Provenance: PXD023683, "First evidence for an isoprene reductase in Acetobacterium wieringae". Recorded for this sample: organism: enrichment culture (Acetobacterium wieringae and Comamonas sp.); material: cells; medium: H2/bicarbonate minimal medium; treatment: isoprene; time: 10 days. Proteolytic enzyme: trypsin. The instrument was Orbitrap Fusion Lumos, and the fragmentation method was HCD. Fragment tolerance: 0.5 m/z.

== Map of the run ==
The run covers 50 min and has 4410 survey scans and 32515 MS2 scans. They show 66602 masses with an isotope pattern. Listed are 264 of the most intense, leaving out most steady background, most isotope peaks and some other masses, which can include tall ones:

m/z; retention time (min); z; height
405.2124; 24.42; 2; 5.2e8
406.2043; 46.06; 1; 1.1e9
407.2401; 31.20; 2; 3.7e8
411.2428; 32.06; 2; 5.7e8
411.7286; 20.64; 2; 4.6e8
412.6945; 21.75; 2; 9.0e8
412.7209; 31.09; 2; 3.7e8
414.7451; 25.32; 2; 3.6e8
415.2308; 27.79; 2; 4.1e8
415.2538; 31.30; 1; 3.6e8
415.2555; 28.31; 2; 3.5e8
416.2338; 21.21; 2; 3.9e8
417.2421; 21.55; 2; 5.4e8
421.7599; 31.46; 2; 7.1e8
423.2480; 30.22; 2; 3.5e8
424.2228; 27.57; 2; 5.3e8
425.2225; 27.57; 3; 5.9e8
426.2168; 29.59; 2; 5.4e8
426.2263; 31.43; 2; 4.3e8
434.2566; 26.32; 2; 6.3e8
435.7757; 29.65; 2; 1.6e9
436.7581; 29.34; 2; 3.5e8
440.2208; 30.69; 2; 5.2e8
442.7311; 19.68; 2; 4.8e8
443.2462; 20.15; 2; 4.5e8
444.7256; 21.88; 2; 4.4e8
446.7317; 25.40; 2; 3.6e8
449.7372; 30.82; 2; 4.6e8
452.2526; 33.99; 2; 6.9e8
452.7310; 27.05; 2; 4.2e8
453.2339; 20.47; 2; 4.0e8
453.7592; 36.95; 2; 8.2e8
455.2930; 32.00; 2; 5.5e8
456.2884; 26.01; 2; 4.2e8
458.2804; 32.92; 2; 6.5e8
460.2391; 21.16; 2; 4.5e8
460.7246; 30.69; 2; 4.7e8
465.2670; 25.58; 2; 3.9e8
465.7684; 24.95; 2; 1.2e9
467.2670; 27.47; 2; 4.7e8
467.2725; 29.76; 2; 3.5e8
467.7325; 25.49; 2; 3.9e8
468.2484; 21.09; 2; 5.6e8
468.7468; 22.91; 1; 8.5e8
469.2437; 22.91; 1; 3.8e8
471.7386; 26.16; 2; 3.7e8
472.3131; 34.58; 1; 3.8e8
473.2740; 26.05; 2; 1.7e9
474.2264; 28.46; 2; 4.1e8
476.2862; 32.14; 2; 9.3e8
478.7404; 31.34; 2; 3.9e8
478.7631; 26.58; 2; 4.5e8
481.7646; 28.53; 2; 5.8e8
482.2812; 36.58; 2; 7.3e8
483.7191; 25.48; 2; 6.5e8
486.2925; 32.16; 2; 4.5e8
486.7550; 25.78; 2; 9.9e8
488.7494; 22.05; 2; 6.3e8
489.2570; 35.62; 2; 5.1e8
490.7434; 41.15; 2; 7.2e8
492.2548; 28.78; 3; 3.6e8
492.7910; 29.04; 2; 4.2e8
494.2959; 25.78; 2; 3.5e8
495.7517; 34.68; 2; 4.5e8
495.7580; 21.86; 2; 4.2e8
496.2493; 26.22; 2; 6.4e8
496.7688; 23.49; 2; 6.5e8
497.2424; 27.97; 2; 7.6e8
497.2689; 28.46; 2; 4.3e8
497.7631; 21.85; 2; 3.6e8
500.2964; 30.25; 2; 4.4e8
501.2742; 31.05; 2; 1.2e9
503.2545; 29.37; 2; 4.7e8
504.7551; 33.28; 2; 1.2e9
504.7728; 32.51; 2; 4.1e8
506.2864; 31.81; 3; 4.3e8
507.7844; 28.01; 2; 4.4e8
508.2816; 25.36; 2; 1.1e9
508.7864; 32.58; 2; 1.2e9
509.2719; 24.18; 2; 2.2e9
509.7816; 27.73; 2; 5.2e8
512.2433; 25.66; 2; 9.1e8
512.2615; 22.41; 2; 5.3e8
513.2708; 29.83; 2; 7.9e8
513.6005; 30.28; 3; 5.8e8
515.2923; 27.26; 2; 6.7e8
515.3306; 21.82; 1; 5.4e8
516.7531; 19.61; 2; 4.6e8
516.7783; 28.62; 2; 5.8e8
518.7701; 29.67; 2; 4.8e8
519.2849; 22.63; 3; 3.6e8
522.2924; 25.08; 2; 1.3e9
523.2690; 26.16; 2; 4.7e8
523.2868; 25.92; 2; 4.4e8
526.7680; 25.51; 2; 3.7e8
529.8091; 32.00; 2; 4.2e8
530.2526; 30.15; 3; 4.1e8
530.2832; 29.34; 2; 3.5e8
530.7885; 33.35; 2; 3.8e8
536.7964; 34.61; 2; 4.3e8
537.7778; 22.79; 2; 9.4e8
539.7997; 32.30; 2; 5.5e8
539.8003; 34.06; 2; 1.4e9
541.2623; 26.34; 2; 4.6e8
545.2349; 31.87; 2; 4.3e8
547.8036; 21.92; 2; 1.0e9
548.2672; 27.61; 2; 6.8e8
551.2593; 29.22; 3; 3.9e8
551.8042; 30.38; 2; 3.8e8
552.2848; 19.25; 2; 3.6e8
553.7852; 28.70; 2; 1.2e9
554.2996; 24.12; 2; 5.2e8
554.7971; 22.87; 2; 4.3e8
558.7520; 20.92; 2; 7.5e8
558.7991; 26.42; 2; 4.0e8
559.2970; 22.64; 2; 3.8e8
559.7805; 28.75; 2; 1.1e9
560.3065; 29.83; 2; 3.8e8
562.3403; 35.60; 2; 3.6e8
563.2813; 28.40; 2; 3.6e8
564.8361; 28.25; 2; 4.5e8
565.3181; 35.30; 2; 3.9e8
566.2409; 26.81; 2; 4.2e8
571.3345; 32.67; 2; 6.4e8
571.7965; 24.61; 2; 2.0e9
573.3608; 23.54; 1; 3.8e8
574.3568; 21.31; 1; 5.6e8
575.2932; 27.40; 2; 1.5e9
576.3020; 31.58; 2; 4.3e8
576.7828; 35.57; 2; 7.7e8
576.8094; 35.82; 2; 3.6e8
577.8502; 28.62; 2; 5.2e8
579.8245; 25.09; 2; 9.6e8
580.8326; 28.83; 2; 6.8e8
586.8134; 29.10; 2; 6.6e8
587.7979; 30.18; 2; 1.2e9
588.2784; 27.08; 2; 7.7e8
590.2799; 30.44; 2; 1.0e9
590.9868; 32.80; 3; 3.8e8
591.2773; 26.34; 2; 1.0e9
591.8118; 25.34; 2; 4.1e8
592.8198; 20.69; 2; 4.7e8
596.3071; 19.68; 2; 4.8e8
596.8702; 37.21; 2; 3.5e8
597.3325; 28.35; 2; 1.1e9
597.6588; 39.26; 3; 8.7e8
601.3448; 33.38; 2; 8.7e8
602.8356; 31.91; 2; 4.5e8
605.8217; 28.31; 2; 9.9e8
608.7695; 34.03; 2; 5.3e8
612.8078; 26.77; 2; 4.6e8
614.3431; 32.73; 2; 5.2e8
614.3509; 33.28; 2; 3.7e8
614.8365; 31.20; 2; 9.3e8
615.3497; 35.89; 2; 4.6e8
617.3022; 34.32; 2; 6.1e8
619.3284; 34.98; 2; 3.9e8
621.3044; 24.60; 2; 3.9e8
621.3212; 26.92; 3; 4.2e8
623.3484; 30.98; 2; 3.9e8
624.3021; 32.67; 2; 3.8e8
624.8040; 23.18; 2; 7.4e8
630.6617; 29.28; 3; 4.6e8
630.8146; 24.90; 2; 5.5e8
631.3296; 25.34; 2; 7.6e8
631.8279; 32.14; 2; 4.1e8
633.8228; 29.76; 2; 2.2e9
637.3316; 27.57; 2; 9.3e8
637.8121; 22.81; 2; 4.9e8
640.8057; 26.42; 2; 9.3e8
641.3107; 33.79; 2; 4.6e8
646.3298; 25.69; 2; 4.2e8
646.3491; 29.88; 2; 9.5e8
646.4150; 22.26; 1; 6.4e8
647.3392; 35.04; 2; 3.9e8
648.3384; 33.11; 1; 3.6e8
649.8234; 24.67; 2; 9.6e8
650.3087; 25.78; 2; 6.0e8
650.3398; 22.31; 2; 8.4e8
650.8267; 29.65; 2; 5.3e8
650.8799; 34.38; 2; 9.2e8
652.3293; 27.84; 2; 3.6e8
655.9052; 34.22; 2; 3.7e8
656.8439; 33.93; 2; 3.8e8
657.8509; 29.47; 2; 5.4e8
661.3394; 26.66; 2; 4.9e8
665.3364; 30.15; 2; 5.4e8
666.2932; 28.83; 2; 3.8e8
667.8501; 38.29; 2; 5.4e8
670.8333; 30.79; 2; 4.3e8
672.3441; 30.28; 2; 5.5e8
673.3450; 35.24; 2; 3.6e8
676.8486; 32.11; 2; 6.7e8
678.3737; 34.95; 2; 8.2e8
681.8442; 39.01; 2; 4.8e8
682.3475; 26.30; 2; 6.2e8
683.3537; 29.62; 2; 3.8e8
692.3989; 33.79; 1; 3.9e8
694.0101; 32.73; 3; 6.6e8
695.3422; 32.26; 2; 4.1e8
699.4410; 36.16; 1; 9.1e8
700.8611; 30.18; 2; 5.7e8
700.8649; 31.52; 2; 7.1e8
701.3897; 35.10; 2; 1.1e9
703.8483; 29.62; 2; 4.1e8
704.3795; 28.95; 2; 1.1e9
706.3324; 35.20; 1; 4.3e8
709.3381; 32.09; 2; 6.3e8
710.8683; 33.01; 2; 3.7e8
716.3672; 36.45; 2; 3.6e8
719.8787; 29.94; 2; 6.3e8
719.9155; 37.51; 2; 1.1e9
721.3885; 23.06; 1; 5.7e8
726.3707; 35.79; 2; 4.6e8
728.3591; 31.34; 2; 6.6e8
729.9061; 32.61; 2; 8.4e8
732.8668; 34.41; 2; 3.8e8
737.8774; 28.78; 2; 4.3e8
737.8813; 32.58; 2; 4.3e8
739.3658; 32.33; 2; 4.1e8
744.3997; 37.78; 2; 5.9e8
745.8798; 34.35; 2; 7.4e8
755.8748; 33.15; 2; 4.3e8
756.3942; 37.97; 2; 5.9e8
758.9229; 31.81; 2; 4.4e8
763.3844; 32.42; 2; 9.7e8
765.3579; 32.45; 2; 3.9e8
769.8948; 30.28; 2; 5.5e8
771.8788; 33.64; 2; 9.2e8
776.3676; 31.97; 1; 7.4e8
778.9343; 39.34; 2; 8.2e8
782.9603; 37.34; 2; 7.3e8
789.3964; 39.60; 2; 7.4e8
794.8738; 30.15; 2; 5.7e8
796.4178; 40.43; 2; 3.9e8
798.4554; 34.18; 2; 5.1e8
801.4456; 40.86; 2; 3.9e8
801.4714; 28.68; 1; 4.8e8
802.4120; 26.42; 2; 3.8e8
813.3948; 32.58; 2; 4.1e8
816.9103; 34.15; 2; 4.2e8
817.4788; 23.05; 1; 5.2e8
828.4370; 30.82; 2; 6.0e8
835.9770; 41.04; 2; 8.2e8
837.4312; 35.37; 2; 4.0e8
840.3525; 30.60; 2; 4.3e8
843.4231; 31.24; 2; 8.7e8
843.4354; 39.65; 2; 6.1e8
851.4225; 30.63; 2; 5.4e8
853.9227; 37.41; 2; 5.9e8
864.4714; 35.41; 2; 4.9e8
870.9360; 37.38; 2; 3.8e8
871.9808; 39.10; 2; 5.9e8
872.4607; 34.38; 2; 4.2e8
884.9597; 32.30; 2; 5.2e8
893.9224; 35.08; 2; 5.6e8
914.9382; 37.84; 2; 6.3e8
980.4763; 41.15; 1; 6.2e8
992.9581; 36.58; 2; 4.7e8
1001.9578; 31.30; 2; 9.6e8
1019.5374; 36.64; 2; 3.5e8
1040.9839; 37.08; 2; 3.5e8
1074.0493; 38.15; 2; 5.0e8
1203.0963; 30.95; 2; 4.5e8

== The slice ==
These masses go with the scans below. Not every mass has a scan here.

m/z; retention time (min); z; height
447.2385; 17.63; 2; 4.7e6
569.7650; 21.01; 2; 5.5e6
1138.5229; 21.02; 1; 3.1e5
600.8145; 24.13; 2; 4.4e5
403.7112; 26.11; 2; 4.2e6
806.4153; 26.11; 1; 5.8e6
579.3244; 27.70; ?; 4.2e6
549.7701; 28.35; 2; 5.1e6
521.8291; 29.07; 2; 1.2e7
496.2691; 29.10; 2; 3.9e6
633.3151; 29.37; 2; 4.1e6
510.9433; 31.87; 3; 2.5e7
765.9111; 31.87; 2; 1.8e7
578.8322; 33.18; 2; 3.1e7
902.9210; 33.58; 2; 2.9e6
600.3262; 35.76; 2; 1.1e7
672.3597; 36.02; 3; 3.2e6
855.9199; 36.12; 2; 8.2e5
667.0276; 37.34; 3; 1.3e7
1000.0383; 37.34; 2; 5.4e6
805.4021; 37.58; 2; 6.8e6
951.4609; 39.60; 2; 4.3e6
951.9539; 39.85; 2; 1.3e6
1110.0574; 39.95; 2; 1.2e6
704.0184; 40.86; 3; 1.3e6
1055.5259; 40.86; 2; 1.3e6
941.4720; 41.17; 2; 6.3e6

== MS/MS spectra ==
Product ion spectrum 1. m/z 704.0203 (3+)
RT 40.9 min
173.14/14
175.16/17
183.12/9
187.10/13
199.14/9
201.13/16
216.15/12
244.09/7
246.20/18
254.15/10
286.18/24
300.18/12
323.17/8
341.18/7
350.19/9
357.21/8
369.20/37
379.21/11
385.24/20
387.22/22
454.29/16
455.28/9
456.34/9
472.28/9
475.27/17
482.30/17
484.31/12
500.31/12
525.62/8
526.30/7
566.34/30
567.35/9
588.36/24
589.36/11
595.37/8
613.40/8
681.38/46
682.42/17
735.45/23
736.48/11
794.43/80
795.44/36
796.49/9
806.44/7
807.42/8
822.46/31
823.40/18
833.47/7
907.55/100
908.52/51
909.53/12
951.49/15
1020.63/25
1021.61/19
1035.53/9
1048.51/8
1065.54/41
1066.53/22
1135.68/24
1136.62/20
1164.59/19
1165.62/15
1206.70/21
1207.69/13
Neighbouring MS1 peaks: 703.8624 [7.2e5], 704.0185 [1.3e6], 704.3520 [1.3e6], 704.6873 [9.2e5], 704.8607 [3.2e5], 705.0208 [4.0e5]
Peptide matches:
1) ADVVVYDALVNESFLNDAR (prob. 99%)
Interpreted peaks:
y1: 175.16
b2: 187.10
y2: 246.20
b3: 286.18
a4: 357.21
b4: 385.24
y4: 475.27
b5: 484.31
y5: 588.36
y5 M+1: 589.36
y6: 735.45
y6 M+1: 736.48
y7: 822.46
y7 M+1: 823.40
b8: 833.47
y8: 951.49
y9-17: 1048.51
y9: 1065.54
y9 M+1: 1066.53
y10: 1164.59
y10 M+1: 1165.62

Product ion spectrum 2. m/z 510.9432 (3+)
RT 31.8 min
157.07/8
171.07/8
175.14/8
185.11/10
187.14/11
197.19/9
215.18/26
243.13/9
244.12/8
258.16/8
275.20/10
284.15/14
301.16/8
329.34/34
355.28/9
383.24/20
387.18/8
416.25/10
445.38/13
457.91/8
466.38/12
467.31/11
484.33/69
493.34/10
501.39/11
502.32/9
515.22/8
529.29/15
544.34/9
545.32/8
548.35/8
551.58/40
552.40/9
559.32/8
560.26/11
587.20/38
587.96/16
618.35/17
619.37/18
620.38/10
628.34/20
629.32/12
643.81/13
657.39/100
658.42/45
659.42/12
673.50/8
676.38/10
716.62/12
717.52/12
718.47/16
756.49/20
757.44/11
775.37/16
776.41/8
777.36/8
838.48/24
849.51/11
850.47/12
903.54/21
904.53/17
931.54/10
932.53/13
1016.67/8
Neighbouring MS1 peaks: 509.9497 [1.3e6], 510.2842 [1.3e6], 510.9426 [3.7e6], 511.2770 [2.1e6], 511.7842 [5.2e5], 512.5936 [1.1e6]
Peptide matches:
1) VN(+0.98)GDQLFVPDAVKK (prob. 98%)
Interpreted peaks:
a2: 187.14
b2: 215.18
y2-17 or b5(2+): 258.16
y2: 275.20
y6(2+): 329.34
b4: 387.18
y4: 445.38
b5: 515.22
y5: 560.26
b6: 628.34
y6: 657.39
y6 M+1: 658.42
y13(2+): 716.62
y7: 756.49
y7 M+1: 757.44
b7: 775.37
b7 M+1: 776.41
y8: 903.54
y9: 1016.67

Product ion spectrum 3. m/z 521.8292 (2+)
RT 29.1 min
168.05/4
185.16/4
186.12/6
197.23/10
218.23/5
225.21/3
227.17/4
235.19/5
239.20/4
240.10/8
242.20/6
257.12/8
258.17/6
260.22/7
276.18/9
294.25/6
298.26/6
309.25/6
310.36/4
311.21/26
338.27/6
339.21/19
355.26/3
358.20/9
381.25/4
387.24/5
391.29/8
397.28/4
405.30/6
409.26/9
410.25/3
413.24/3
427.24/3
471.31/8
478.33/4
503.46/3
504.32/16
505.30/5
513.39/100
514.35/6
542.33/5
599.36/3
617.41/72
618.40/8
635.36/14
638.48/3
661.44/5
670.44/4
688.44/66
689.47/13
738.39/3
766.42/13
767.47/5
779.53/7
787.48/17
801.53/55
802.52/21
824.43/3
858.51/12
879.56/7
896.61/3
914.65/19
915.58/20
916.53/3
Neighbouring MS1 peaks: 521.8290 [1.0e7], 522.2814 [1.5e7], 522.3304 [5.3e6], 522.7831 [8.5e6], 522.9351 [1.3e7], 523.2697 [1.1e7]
Peptide matches:
1) KILAIVEEK (prob. 99%)
Interpreted peaks:
b2-17: 225.21
b2: 242.20
y2: 276.18
y5(2+): 309.25
b3-17: 338.27
b3: 355.26
y3-18: 387.24
y3: 405.30
b4-17: 409.26
b4-17 M+1: 410.25
y4: 504.32
y4 M+1: 505.30
y5-18: 599.36
y5: 617.41
y5 M+1: 618.40
b6: 638.48
y6-18: 670.44
y6: 688.44
y6 M+1: 689.47
y7: 801.53
y7 M+1: 802.52
b8-17: 879.56
y8: 914.65

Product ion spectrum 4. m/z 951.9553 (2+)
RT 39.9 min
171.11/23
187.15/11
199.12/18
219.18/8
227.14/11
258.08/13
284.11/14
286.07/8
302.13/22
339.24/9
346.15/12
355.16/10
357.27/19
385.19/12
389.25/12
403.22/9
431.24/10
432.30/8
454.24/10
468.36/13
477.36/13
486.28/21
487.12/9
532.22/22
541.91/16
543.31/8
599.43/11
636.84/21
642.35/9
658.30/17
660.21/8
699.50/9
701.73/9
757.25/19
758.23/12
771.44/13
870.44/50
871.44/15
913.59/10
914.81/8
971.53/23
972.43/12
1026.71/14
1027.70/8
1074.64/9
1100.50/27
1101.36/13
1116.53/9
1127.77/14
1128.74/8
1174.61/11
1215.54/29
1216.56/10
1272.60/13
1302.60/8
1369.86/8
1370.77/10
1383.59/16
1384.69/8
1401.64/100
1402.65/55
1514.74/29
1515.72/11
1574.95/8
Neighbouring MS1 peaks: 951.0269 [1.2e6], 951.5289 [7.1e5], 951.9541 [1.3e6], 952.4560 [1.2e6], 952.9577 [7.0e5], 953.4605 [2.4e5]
Peptide matches:
1) VPAAN(+0.98)GMDITEDGEIIGLS (prob. 98%)
Interpreted peaks:
y2: 219.18
b4: 339.24
y4: 389.25
b5: 454.24
b7: 642.35
b8: 757.25
b8 M+1: 758.23
b9: 870.44
b9 M+1: 871.44
b10: 971.53
b10 M+1: 972.43
b11: 1100.50
b11 M+1: 1101.36
b12: 1215.54
b12 M+1: 1216.56
b13: 1272.60
b14-18: 1383.59
b14: 1401.64
b14 M+1: 1402.65
b15: 1514.74
b15 M+1: 1515.72

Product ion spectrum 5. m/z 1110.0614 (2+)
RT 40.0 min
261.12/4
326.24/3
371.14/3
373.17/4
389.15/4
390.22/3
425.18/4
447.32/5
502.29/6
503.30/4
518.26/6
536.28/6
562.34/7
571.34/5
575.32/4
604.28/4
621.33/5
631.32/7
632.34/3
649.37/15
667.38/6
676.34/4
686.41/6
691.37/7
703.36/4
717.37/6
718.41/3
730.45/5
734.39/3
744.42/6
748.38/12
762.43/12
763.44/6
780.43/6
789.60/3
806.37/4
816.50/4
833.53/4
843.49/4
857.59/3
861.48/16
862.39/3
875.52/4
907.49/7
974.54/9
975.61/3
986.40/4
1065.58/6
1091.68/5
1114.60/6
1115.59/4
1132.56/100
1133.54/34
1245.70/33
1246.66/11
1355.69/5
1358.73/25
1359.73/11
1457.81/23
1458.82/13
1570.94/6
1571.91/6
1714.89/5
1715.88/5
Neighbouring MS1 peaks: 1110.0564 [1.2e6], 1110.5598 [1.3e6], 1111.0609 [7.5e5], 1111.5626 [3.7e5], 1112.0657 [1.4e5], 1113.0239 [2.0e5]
Peptide matches:
1) LSGDEFIVLLPQTDEDQTAK (prob. 99%)
Interpreted peaks:
b4: 373.17
y4: 447.32
b5: 502.29
y5: 562.34
a6: 621.33
b6-18: 631.32
b6: 649.37
y6: 691.37
a7: 734.39
b7-18: 744.42
b7: 762.43
b7 M+1: 763.44
y7: 806.37
a8: 833.53
b8-18: 843.49
b8: 861.48
b8 M+1: 862.39
y8: 907.49
b9: 974.54
b9 M+1: 975.61
y10-18: 1114.60
y10: 1132.56
y10 M+1: 1133.54
y11: 1245.70
y11 M+1: 1246.66
y12: 1358.73
y12 M+1: 1359.73
y13: 1457.81
y13 M+1: 1458.82
y14: 1570.94
y14 M+1: 1571.91

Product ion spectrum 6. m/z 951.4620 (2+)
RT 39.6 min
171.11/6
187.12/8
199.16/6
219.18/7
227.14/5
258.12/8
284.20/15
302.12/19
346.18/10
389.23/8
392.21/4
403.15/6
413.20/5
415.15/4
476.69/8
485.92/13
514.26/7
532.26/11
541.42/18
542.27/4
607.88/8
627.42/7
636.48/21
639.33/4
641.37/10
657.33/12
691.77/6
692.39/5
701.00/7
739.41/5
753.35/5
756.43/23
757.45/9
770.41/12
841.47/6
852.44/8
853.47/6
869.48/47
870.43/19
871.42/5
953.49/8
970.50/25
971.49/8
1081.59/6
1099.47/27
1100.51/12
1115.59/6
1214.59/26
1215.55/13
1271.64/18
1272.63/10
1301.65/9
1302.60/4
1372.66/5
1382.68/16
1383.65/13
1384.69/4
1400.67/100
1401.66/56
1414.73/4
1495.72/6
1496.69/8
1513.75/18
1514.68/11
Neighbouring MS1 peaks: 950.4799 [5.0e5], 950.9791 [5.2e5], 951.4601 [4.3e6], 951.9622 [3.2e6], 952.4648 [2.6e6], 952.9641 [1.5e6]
Peptide matches:
1) VPAANGMDITEDGEIIGLS (prob. 98%)
Interpreted peaks:
y2: 219.18
y3-18: 258.12
y4: 389.23
b7: 641.37
b8-17: 739.41
b8: 756.43
b8 M+1: 757.45
a9: 841.47
b9-17: 852.44
b9: 869.48
b9 M+1: 870.43
b10-17: 953.49
b10: 970.50
b10 M+1: 971.49
b11-18: 1081.59
b11: 1099.47
b11 M+1: 1100.51
b12: 1214.59
b12 M+1: 1215.55
b13: 1271.64
b13 M+1: 1272.63
a14: 1372.66
b14-18: 1382.68
b14: 1400.67
b14 M+1: 1401.66
b15-18: 1495.72
b15-17: 1496.69
b15: 1513.75
b15 M+1: 1514.68

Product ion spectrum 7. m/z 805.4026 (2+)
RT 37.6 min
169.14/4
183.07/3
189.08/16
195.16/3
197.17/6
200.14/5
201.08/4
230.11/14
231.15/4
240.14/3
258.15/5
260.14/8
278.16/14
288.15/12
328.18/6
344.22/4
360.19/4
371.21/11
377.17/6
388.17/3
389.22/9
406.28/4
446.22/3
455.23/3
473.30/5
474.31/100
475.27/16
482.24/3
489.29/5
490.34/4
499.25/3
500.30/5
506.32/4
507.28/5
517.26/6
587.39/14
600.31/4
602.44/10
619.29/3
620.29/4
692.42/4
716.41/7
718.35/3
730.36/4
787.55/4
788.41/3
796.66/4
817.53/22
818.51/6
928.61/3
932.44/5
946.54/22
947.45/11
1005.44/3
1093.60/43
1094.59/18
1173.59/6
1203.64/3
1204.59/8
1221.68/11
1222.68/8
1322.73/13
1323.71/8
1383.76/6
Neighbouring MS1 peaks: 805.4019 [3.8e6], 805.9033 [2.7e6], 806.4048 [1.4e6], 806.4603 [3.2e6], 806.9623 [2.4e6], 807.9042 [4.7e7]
Peptide matches:
1) MGVTQFETEIPVMK (prob. 99%)
Interpreted peaks:
b2: 189.08
y2: 278.16
b3: 288.15
y3-17: 360.19
b4-18: 371.21
y3: 377.17
b4: 389.22
y4: 474.31
y4 M+1: 475.27
a5: 489.29
b5-18: 499.25
b5-17: 500.30
b5: 517.26
y5: 587.39
y10-18(2+): 602.44
y6: 716.41
y7: 817.53
y7 M+1: 818.51
y8-18: 928.61
y8: 946.54
y8 M+1: 947.45
b9-18: 1005.44
y9: 1093.60
y9 M+1: 1094.59
y10-18: 1203.64
y10-17: 1204.59
y10: 1221.68
y10 M+1: 1222.68
y11: 1322.73
y11 M+1: 1323.71

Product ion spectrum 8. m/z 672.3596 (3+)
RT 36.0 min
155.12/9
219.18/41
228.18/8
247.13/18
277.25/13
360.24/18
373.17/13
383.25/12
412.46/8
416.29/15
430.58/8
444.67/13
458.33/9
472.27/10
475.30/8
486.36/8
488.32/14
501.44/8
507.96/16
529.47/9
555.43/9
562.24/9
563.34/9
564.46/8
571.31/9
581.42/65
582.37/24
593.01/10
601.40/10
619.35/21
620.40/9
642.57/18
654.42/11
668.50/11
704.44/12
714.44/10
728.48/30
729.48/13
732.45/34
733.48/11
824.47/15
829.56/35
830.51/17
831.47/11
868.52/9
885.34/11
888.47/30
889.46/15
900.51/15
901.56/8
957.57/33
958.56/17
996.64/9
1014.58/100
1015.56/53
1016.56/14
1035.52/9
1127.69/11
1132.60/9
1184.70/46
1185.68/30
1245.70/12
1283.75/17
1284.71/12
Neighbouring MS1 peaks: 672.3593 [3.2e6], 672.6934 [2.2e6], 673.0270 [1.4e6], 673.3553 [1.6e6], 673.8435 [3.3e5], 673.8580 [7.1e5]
Peptide matches:
1) M(+15.99)VLDSGIVGLGGATFPTHVK (prob. 99%)
Interpreted peaks:
a2: 219.18
y2-18: 228.18
b2: 247.13
b3: 360.24
y3: 383.25
b4: 475.30
b10(2+): 501.44
y10(2+): 507.96
b5: 562.24
y5-18: 563.34
y5: 581.42
y5 M+1: 582.37
y12(2+): 593.01
b6-18: 601.40
b6: 619.35
b6 M+1: 620.40
y13(2+): 642.57
a7: 704.44
b7-18: 714.44
y6: 728.48
y6 M+1: 729.48
b7: 732.45
b7 M+1: 733.48
y7: 829.56
y7 M+1: 830.51
y18(2+) or b18(2+): 885.34
b9: 888.47
b9 M+1: 889.46
y8: 900.51
y8 M+1: 901.56
y9: 957.57
y9 M+1: 958.56
y10: 1014.58
y10 M+1: 1015.56
y11: 1127.69
y12: 1184.70
y12 M+1: 1185.68
y13: 1283.75
y13 M+1: 1284.71

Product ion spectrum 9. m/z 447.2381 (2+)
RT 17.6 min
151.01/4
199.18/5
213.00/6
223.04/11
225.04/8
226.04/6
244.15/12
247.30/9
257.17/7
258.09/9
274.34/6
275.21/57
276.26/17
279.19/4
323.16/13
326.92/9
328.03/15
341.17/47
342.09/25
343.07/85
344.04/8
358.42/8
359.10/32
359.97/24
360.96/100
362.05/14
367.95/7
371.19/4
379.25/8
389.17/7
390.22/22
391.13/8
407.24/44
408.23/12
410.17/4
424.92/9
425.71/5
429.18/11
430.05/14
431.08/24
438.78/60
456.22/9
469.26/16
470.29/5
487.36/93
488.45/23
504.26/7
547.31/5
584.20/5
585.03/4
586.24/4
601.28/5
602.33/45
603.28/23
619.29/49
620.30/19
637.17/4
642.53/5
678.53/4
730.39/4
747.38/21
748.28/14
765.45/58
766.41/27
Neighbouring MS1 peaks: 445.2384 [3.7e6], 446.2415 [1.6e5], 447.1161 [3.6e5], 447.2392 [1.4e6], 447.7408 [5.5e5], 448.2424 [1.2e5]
Peptide matches:
1) KYDPDKK (prob. 99%)
Interpreted peaks:
y2-18: 257.17
y2: 275.21
a3: 379.25
b3-18: 389.17
y3 or b3-17: 390.22
b3: 407.24
b3 M+1: 408.23
y4-18: 469.26
y4: 487.36
y4 M+1: 488.45
b4: 504.26
b5-18: 601.28
y5: 602.33
y5 M+1: 603.28
b5: 619.29
b5 M+1: 620.30
b6-17: 730.39
b6: 747.38
y6: 765.45
y6 M+1: 766.41

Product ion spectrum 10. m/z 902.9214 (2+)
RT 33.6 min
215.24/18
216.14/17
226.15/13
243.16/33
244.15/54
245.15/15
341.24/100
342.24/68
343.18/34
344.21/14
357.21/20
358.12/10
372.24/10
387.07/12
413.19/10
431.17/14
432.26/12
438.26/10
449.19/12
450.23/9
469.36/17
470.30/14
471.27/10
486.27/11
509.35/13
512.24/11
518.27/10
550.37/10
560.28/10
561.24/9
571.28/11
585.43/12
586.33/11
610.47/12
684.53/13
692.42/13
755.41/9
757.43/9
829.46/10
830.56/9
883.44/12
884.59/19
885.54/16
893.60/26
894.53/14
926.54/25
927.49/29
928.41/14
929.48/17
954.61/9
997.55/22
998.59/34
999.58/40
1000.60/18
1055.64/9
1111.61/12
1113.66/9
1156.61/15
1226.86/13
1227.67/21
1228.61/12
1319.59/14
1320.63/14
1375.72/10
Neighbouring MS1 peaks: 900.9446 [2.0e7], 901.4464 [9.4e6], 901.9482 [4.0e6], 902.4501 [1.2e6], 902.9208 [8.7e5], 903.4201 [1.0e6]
Peptide matches:
1) NELEYTTASWTAYQK (prob. 99%)
Interpreted peaks:
b2-18: 226.15
b2: 244.15
b3: 357.21
y3: 438.26
b4: 486.27
y4: 509.35
y5: 610.47
y7: 883.44
y8: 954.61
y9: 1055.64
y10: 1156.61
y11: 1319.59
y11 M+1: 1320.63

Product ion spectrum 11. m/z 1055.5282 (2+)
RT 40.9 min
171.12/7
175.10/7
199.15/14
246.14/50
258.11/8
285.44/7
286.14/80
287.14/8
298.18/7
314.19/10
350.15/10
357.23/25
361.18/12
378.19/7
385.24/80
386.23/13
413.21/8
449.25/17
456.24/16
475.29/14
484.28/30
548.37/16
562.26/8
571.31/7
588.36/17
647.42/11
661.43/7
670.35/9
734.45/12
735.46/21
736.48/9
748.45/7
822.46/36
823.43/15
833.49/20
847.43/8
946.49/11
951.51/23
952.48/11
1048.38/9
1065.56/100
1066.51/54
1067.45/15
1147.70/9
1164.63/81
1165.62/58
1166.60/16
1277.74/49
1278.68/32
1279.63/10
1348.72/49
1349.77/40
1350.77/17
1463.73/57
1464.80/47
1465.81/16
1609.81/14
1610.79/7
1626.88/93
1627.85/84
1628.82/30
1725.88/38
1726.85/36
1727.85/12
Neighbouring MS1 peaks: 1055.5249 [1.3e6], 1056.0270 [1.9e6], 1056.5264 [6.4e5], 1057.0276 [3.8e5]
Same neutral mass as scan 1, at another charge and at about the same time. Recurring here: scan 1's y2, y4, y5, y6, y7, y8, y9 and y10.
Peptide matches:
1) ADVVVYDALVNESFLNDAR (prob. 99%)
Interpreted peaks:
y1: 175.10
y2: 246.14
a3: 258.11
b3: 286.14
a4: 357.23
y3: 361.18
b4: 385.24
b4 M+1: 386.23
a5: 456.24
y4: 475.29
b5: 484.28
y5-17: 571.31
y5: 588.36
b6: 647.42
a7: 734.45
y6: 735.46
y6 M+1: 736.48
y7: 822.46
y7 M+1: 823.43
b8: 833.49
b9: 946.49
y8: 951.51
y8 M+1: 952.48
y9: 1065.56
y9 M+1: 1066.51
y10: 1164.63
y10 M+1: 1165.62
y11: 1277.74
y11 M+1: 1278.68
y12: 1348.72
y12 M+1: 1349.77
y13: 1463.73
y13 M+1: 1464.80
y14-17: 1609.81
y14-17 M+1: 1610.79
y14: 1626.88
y14 M+1: 1627.85
y15: 1725.88
y15 M+1: 1726.85

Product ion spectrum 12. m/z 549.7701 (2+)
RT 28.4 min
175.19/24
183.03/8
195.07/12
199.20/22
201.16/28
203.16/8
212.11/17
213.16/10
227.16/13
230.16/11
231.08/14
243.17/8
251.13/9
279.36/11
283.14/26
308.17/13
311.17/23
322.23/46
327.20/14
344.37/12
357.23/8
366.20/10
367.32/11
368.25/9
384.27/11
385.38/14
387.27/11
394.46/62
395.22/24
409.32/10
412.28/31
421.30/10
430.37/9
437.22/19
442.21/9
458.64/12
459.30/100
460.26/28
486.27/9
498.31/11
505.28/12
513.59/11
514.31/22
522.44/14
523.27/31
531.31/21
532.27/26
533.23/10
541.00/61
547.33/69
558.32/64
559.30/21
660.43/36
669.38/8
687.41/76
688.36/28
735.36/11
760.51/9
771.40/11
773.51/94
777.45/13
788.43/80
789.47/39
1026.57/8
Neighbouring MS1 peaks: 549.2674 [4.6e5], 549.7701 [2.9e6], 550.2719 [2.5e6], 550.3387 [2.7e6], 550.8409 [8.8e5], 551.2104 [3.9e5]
Peptide matches:
1) (-17.03)-QAGATEVHFR (prob. 99%)
Interpreted peaks:
y1: 175.19
b2: 183.03
a3: 212.11
a4: 283.14
b4: 311.17
y2: 322.23
y5(2+): 344.37
a5: 384.27
b5: 412.28
y7(2+): 430.37
y3-17: 442.21
y3: 459.30
y3 M+1: 460.26
b6-18: 523.27
parent-18(2+): 541.00
y4: 558.32
y4 M+1: 559.30
y5-18: 669.38
y5: 687.41
y5 M+1: 688.36
y6-17: 771.40
b8: 777.45
y6: 788.43
y6 M+1: 789.47

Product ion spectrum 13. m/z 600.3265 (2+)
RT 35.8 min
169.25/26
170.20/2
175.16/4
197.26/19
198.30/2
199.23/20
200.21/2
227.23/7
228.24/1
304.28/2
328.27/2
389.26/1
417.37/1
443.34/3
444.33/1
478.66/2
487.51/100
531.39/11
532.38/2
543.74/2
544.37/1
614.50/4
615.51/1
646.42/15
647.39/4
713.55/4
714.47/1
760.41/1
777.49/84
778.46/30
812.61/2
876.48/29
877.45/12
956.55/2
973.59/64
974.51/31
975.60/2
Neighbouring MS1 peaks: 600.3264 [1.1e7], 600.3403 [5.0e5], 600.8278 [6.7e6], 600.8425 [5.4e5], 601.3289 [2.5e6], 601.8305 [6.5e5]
Peptide matches:
1) LLPVMDNLER (prob. 99%)
Interpreted peaks:
y1: 175.16
a2: 199.23
b2: 227.23
y2: 304.28
y3: 417.37
y8(2+): 487.51
y4: 531.39
y4 M+1: 532.38
y5: 646.42
y5 M+1: 647.39
y6: 777.49
y6 M+1: 778.46
y7: 876.48
y7 M+1: 877.45
y8: 973.59
y8 M+1: 974.51

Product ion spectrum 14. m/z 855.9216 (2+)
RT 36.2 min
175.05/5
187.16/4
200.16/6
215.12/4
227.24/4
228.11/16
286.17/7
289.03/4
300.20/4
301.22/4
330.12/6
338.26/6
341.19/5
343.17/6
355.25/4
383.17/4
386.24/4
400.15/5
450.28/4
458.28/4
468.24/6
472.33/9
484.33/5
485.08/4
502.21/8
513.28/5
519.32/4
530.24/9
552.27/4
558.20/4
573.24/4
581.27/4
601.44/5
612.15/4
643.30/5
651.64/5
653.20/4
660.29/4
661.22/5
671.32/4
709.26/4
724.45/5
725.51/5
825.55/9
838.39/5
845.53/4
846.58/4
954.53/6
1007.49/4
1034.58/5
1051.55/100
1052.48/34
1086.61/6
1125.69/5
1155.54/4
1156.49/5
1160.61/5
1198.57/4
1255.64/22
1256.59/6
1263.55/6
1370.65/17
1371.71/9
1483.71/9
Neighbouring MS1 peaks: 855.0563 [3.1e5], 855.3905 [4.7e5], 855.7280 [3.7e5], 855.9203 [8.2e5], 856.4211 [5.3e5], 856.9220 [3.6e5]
Peptide matches:
1) INLDGFPETGSIEYR (prob. 99%)
Interpreted peaks:
y1: 175.05
a2: 200.16
b2: 228.11
y2: 338.26
b3: 341.19
y3-17: 450.28
b5: 513.28
b6-17: 643.30
b6: 660.29
y6: 724.45
y7: 825.55
y8: 954.53
y9-17: 1034.58
y9: 1051.55
y9 M+1: 1052.48
y10: 1198.57
y11: 1255.64
y11 M+1: 1256.59
y12: 1370.65
y12 M+1: 1371.71
y13: 1483.71

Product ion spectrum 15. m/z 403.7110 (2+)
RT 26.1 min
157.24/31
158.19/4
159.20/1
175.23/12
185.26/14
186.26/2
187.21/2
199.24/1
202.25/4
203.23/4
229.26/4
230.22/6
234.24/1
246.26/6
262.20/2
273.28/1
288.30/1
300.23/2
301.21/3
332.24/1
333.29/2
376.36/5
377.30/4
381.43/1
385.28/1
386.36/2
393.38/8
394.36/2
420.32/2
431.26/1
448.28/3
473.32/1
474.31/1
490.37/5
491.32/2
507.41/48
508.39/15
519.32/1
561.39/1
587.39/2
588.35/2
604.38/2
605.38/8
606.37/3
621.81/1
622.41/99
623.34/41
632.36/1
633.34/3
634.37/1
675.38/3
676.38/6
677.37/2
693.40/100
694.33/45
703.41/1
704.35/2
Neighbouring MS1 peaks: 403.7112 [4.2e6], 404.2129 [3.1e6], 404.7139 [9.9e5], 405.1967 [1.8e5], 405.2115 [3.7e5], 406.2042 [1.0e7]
Peptide matches:
1) LADNFAR (prob. 99%)
Interpreted peaks:
a2: 157.24
y1: 175.23
b2: 185.26
y2-17: 229.26
y2: 246.26
b3: 300.23
y3-17: 376.36
y3: 393.38
y3 M+1: 394.36
y4-17: 490.37
y4-17 M+1: 491.32
y4: 507.41
y4 M+1: 508.39
y5-17: 605.38
y5-17 M+1: 606.37
y5: 622.41
y5 M+1: 623.34
y6-18: 675.38
y6-17: 676.38
y6-17 M+1: 677.37
y6: 693.40
y6 M+1: 694.33

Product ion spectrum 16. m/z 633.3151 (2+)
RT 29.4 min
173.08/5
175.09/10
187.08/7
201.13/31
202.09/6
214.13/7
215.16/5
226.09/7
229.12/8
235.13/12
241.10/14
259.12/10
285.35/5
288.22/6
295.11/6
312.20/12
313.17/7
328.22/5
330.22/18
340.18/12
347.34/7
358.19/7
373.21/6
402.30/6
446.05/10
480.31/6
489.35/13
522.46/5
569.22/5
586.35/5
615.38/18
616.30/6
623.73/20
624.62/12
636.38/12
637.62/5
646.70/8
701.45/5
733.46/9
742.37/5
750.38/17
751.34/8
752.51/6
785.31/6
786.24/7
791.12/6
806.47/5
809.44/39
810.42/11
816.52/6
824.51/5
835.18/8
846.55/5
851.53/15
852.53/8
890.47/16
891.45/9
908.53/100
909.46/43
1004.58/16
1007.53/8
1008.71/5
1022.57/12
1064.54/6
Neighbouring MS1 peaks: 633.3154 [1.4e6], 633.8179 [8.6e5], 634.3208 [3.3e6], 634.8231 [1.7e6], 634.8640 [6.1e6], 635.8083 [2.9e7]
Peptide matches:
1) GGSGVGTNFSNLR (prob. 99%)
Interpreted peaks:
y1: 175.09
b3: 202.09
b4-18: 241.10
b4: 259.12
y2: 288.22
a5: 330.22
b5-18: 340.18
b5: 358.19
y3: 402.30
y4: 489.35
y5: 636.38
y6-17: 733.46
y6: 750.38
y6 M+1: 751.34
b10-18: 846.55
y7: 851.53
y7 M+1: 852.53
y8-18: 890.47
y8: 908.53
y8 M+1: 909.46
y9: 1007.53
y9 M+1: 1008.71
y10: 1064.54

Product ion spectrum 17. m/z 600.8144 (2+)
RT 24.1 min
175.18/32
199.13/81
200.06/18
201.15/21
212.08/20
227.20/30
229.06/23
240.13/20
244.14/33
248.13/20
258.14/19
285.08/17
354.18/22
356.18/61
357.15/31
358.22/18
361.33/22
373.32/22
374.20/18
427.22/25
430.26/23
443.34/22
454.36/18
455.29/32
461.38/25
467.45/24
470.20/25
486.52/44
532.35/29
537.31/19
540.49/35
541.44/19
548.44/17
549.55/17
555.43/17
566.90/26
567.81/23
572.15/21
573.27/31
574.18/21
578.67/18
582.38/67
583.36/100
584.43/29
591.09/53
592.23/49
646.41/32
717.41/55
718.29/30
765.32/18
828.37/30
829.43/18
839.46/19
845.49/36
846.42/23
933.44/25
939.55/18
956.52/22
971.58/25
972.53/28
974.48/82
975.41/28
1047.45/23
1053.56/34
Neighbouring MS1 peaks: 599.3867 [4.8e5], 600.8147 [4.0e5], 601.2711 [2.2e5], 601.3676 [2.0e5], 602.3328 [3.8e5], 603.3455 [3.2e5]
Peptide matches:
1) LLEQANADAQK (prob. 99%)
Interpreted peaks:
a2: 199.13
b2: 227.20
b3: 356.18
y4: 461.38
y5: 532.35
b5-18: 537.31
b5: 555.43
y6: 646.41
y7: 717.41
y7 M+1: 718.29
y8: 845.49
y8 M+1: 846.42
y9-18: 956.52
y9: 974.48
y9 M+1: 975.41

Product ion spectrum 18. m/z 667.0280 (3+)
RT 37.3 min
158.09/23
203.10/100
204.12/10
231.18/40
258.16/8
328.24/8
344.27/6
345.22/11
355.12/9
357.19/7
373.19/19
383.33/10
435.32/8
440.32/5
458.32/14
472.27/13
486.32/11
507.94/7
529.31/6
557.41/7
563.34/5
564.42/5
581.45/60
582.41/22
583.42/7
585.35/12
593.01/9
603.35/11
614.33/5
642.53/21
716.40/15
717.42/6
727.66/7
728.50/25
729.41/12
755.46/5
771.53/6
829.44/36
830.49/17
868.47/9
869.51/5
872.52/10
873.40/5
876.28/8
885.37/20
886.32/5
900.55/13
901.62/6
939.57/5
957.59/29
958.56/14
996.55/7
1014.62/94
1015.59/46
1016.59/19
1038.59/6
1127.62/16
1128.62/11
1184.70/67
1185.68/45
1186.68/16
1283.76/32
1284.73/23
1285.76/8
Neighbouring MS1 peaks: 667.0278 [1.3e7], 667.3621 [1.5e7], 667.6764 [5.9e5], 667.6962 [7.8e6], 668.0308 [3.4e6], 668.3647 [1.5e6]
Compared with scan 8, the neutral mass is about 15.99 Da lighter. The peaks in common include scan 8's y9, y10, y10(2+), y11, y12, y12(2+), y13 and y13(2+). Moved by the same mass: scan 8's b2 to 231.18, b3 to 344.27, b6 to 603.35, b7 to 716.40, b9 to 872.52.
Peptide matches:
1) MVLDSGIVGLGGATFPTHVK (prob. 99%)
Interpreted peaks:
a2: 203.10
b2: 231.18
b3: 344.27
y3: 383.33
y10(2+): 507.94
y5-18: 563.34
y5: 581.45
y5 M+1: 582.41
b6-18: 585.35
y12(2+): 593.01
b6: 603.35
y13(2+): 642.53
b7: 716.40
b7 M+1: 717.42
y15(2+): 727.66
y6: 728.50
y6 M+1: 729.41
y7: 829.44
y7 M+1: 830.49
b18-18(2+): 868.47
b9: 872.52
b9 M+1: 873.40
y18(2+): 885.37
y8: 900.55
y8 M+1: 901.62
y9-18: 939.57
y9: 957.59
y9 M+1: 958.56
y10-18: 996.55
y10: 1014.62
y10 M+1: 1015.59
y11: 1127.62
y11 M+1: 1128.62
y12: 1184.70
y12 M+1: 1185.68
y13: 1283.76
y13 M+1: 1284.73

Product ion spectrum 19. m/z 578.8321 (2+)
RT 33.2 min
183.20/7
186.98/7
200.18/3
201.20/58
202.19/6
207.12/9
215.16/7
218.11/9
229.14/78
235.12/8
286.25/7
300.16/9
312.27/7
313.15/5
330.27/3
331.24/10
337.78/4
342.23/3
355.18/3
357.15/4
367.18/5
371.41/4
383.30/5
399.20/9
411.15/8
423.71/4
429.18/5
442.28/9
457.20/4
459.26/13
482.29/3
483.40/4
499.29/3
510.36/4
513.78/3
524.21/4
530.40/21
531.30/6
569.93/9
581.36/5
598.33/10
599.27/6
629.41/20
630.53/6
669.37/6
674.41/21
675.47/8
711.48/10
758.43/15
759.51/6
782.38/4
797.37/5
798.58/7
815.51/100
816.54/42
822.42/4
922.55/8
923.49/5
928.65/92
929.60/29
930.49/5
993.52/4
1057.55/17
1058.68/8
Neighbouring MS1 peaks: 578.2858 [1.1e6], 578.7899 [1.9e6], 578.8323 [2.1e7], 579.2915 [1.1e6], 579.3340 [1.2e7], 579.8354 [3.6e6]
Peptide matches:
1) VEIGEVAQLAK (prob. 99%)
Interpreted peaks:
y2-18: 200.18
a2: 201.20
y2: 218.11
b2: 229.14
y3: 331.24
b3: 342.23
b4: 399.20
y4-17: 442.28
y4: 459.26
y5: 530.40
y5 M+1: 531.30
parent-18(2+): 569.93
y6: 629.41
y6 M+1: 630.53
y7: 758.43
y7 M+1: 759.51
y8-18: 797.37
y8: 815.51
y8 M+1: 816.54
b9-17: 922.55
b9-17 M+1: 923.49
y9: 928.65
y9 M+1: 929.60
b10-17: 993.52
y10: 1057.55
y10 M+1: 1058.68

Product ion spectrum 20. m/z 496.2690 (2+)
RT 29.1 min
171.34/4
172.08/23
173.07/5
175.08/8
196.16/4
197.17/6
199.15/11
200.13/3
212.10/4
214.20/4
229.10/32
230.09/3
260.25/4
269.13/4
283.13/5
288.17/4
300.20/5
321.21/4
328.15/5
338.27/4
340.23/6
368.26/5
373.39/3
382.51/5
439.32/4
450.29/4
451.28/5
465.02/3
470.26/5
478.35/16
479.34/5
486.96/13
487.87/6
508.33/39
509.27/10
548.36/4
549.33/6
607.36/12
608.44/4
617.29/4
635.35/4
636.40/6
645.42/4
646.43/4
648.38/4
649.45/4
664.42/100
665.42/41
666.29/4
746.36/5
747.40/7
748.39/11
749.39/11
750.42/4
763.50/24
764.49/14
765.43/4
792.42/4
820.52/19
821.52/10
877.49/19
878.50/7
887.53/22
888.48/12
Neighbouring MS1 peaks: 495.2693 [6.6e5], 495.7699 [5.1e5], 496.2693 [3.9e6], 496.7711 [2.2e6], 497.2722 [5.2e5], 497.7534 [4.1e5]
Peptide matches:
1) NGGVGVGLYR (prob. 99%)
Interpreted peaks:
b2: 172.08
y1: 175.08
b3-17: 212.10
b3: 229.10
a4: 300.20
y2-17: 321.21
b4: 328.15
y2: 338.27
b5-17: 368.26
y3: 451.28
y4: 508.33
y4 M+1: 509.27
y5: 607.36
y5 M+1: 608.44
b8-18: 636.40
y6: 664.42
y6 M+1: 665.42
y7: 763.50
y7 M+1: 764.49
y8: 820.52
y8 M+1: 821.52
y9: 877.49
y9 M+1: 878.50

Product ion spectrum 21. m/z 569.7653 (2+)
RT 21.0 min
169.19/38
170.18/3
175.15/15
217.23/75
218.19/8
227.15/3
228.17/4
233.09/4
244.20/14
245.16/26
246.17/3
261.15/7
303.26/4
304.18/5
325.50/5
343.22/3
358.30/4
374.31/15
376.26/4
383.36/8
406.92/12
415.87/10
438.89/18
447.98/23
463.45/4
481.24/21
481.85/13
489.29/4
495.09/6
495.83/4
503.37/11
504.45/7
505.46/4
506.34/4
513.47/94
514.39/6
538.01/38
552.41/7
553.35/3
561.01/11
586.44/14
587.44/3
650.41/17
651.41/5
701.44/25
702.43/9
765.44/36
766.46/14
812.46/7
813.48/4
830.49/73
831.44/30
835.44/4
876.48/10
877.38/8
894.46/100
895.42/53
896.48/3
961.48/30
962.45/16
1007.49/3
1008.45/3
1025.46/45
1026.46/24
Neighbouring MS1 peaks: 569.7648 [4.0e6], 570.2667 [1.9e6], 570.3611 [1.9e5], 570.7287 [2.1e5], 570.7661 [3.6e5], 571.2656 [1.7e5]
Peptide matches:
1) IMEDM(+15.99)EAKR (prob. 99%)
Interpreted peaks:
y1: 175.15
a2: 217.23
b2-18: 227.15
b2-17: 228.17
b2: 245.16
y2: 303.26
y3 or b3: 374.31
y6(2+): 383.36
y7-18(2+): 438.89
y7(2+): 447.98
b4: 489.29
y4: 503.37
y8(2+): 513.47
parent-18(2+): 561.01
y5: 650.41
y5 M+1: 651.41
y6: 765.44
y6 M+1: 766.46
y7-18: 876.48
y7: 894.46
y7 M+1: 895.42
y8-18: 1007.49
y8: 1025.46
y8 M+1: 1026.46

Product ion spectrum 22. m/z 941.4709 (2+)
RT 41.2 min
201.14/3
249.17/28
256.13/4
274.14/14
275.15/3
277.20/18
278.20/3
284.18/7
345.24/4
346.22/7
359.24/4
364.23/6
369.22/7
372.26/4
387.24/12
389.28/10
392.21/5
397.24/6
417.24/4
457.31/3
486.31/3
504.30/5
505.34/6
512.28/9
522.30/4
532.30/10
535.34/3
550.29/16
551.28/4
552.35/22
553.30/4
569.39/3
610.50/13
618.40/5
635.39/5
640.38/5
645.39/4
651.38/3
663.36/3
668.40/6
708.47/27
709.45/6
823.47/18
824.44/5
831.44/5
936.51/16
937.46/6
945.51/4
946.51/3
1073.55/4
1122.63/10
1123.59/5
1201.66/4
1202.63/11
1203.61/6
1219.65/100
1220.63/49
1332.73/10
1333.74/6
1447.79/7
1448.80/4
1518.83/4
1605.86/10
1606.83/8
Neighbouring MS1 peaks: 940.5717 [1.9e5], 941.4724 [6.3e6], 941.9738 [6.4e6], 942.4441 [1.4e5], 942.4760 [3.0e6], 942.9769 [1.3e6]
Peptide matches:
1) YLSADLPWLDGVYNQK (prob. 99%)
Interpreted peaks:
a2: 249.17
b2: 277.20
b3-18: 346.22
b3: 364.23
y3-17: 372.26
y3: 389.28
b4-18: 417.24
a5: 522.30
b5-18: 532.30
y4-17: 535.34
b5: 550.29
b5 M+1: 551.28
y4: 552.35
y4 M+1: 553.30
y10(2+): 610.50
a6: 635.39
b6-18: 645.39
y5: 651.38
b6: 663.36
y6: 708.47
y6 M+1: 709.45
y7: 823.47
y7 M+1: 824.44
y8: 936.51
y8 M+1: 937.46
b8: 946.51
y9: 1122.63
y9 M+1: 1123.59
y10-18: 1201.66
y10-17: 1202.63
y10-17 M+1: 1203.61
y10: 1219.65
y10 M+1: 1220.63
y11: 1332.73
y11 M+1: 1333.74
y12: 1447.79
y12 M+1: 1448.80
y13: 1518.83
y14: 1605.86
y14 M+1: 1606.83

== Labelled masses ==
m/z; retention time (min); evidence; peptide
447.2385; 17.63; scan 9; KYDPDKK
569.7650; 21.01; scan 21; IMEDM(+15.99)EAKR
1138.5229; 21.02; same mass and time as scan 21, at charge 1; IMEDM(+15.99)EAKR
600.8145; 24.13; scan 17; LLEQANADAQK
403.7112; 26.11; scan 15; LADNFAR
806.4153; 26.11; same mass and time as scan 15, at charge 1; LADNFAR
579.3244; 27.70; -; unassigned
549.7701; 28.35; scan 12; (-17.03)-QAGATEVHFR
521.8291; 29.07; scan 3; KILAIVEEK
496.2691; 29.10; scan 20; NGGVGVGLYR
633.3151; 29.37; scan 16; GGSGVGTNFSNLR
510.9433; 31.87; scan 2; VN(+0.98)GDQLFVPDAVKK
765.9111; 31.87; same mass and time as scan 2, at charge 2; VN(+0.98)GDQLFVPDAVKK
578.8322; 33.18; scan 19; VEIGEVAQLAK
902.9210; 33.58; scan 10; NELEYTTASWTAYQK
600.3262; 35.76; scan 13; LLPVMDNLER
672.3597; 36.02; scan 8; M(+15.99)VLDSGIVGLGGATFPTHVK
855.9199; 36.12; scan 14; INLDGFPETGSIEYR
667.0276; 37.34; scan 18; MVLDSGIVGLGGATFPTHVK
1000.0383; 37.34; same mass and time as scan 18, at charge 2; MVLDSGIVGLGGATFPTHVK
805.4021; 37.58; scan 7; MGVTQFETEIPVMK
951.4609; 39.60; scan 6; VPAANGMDITEDGEIIGLS
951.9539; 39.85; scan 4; VPAAN(+0.98)GMDITEDGEIIGLS
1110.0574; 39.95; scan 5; LSGDEFIVLLPQTDEDQTAK
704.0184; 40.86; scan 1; ADVVVYDALVNESFLNDAR
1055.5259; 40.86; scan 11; ADVVVYDALVNESFLNDAR
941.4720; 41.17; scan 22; YLSADLPWLDGVYNQK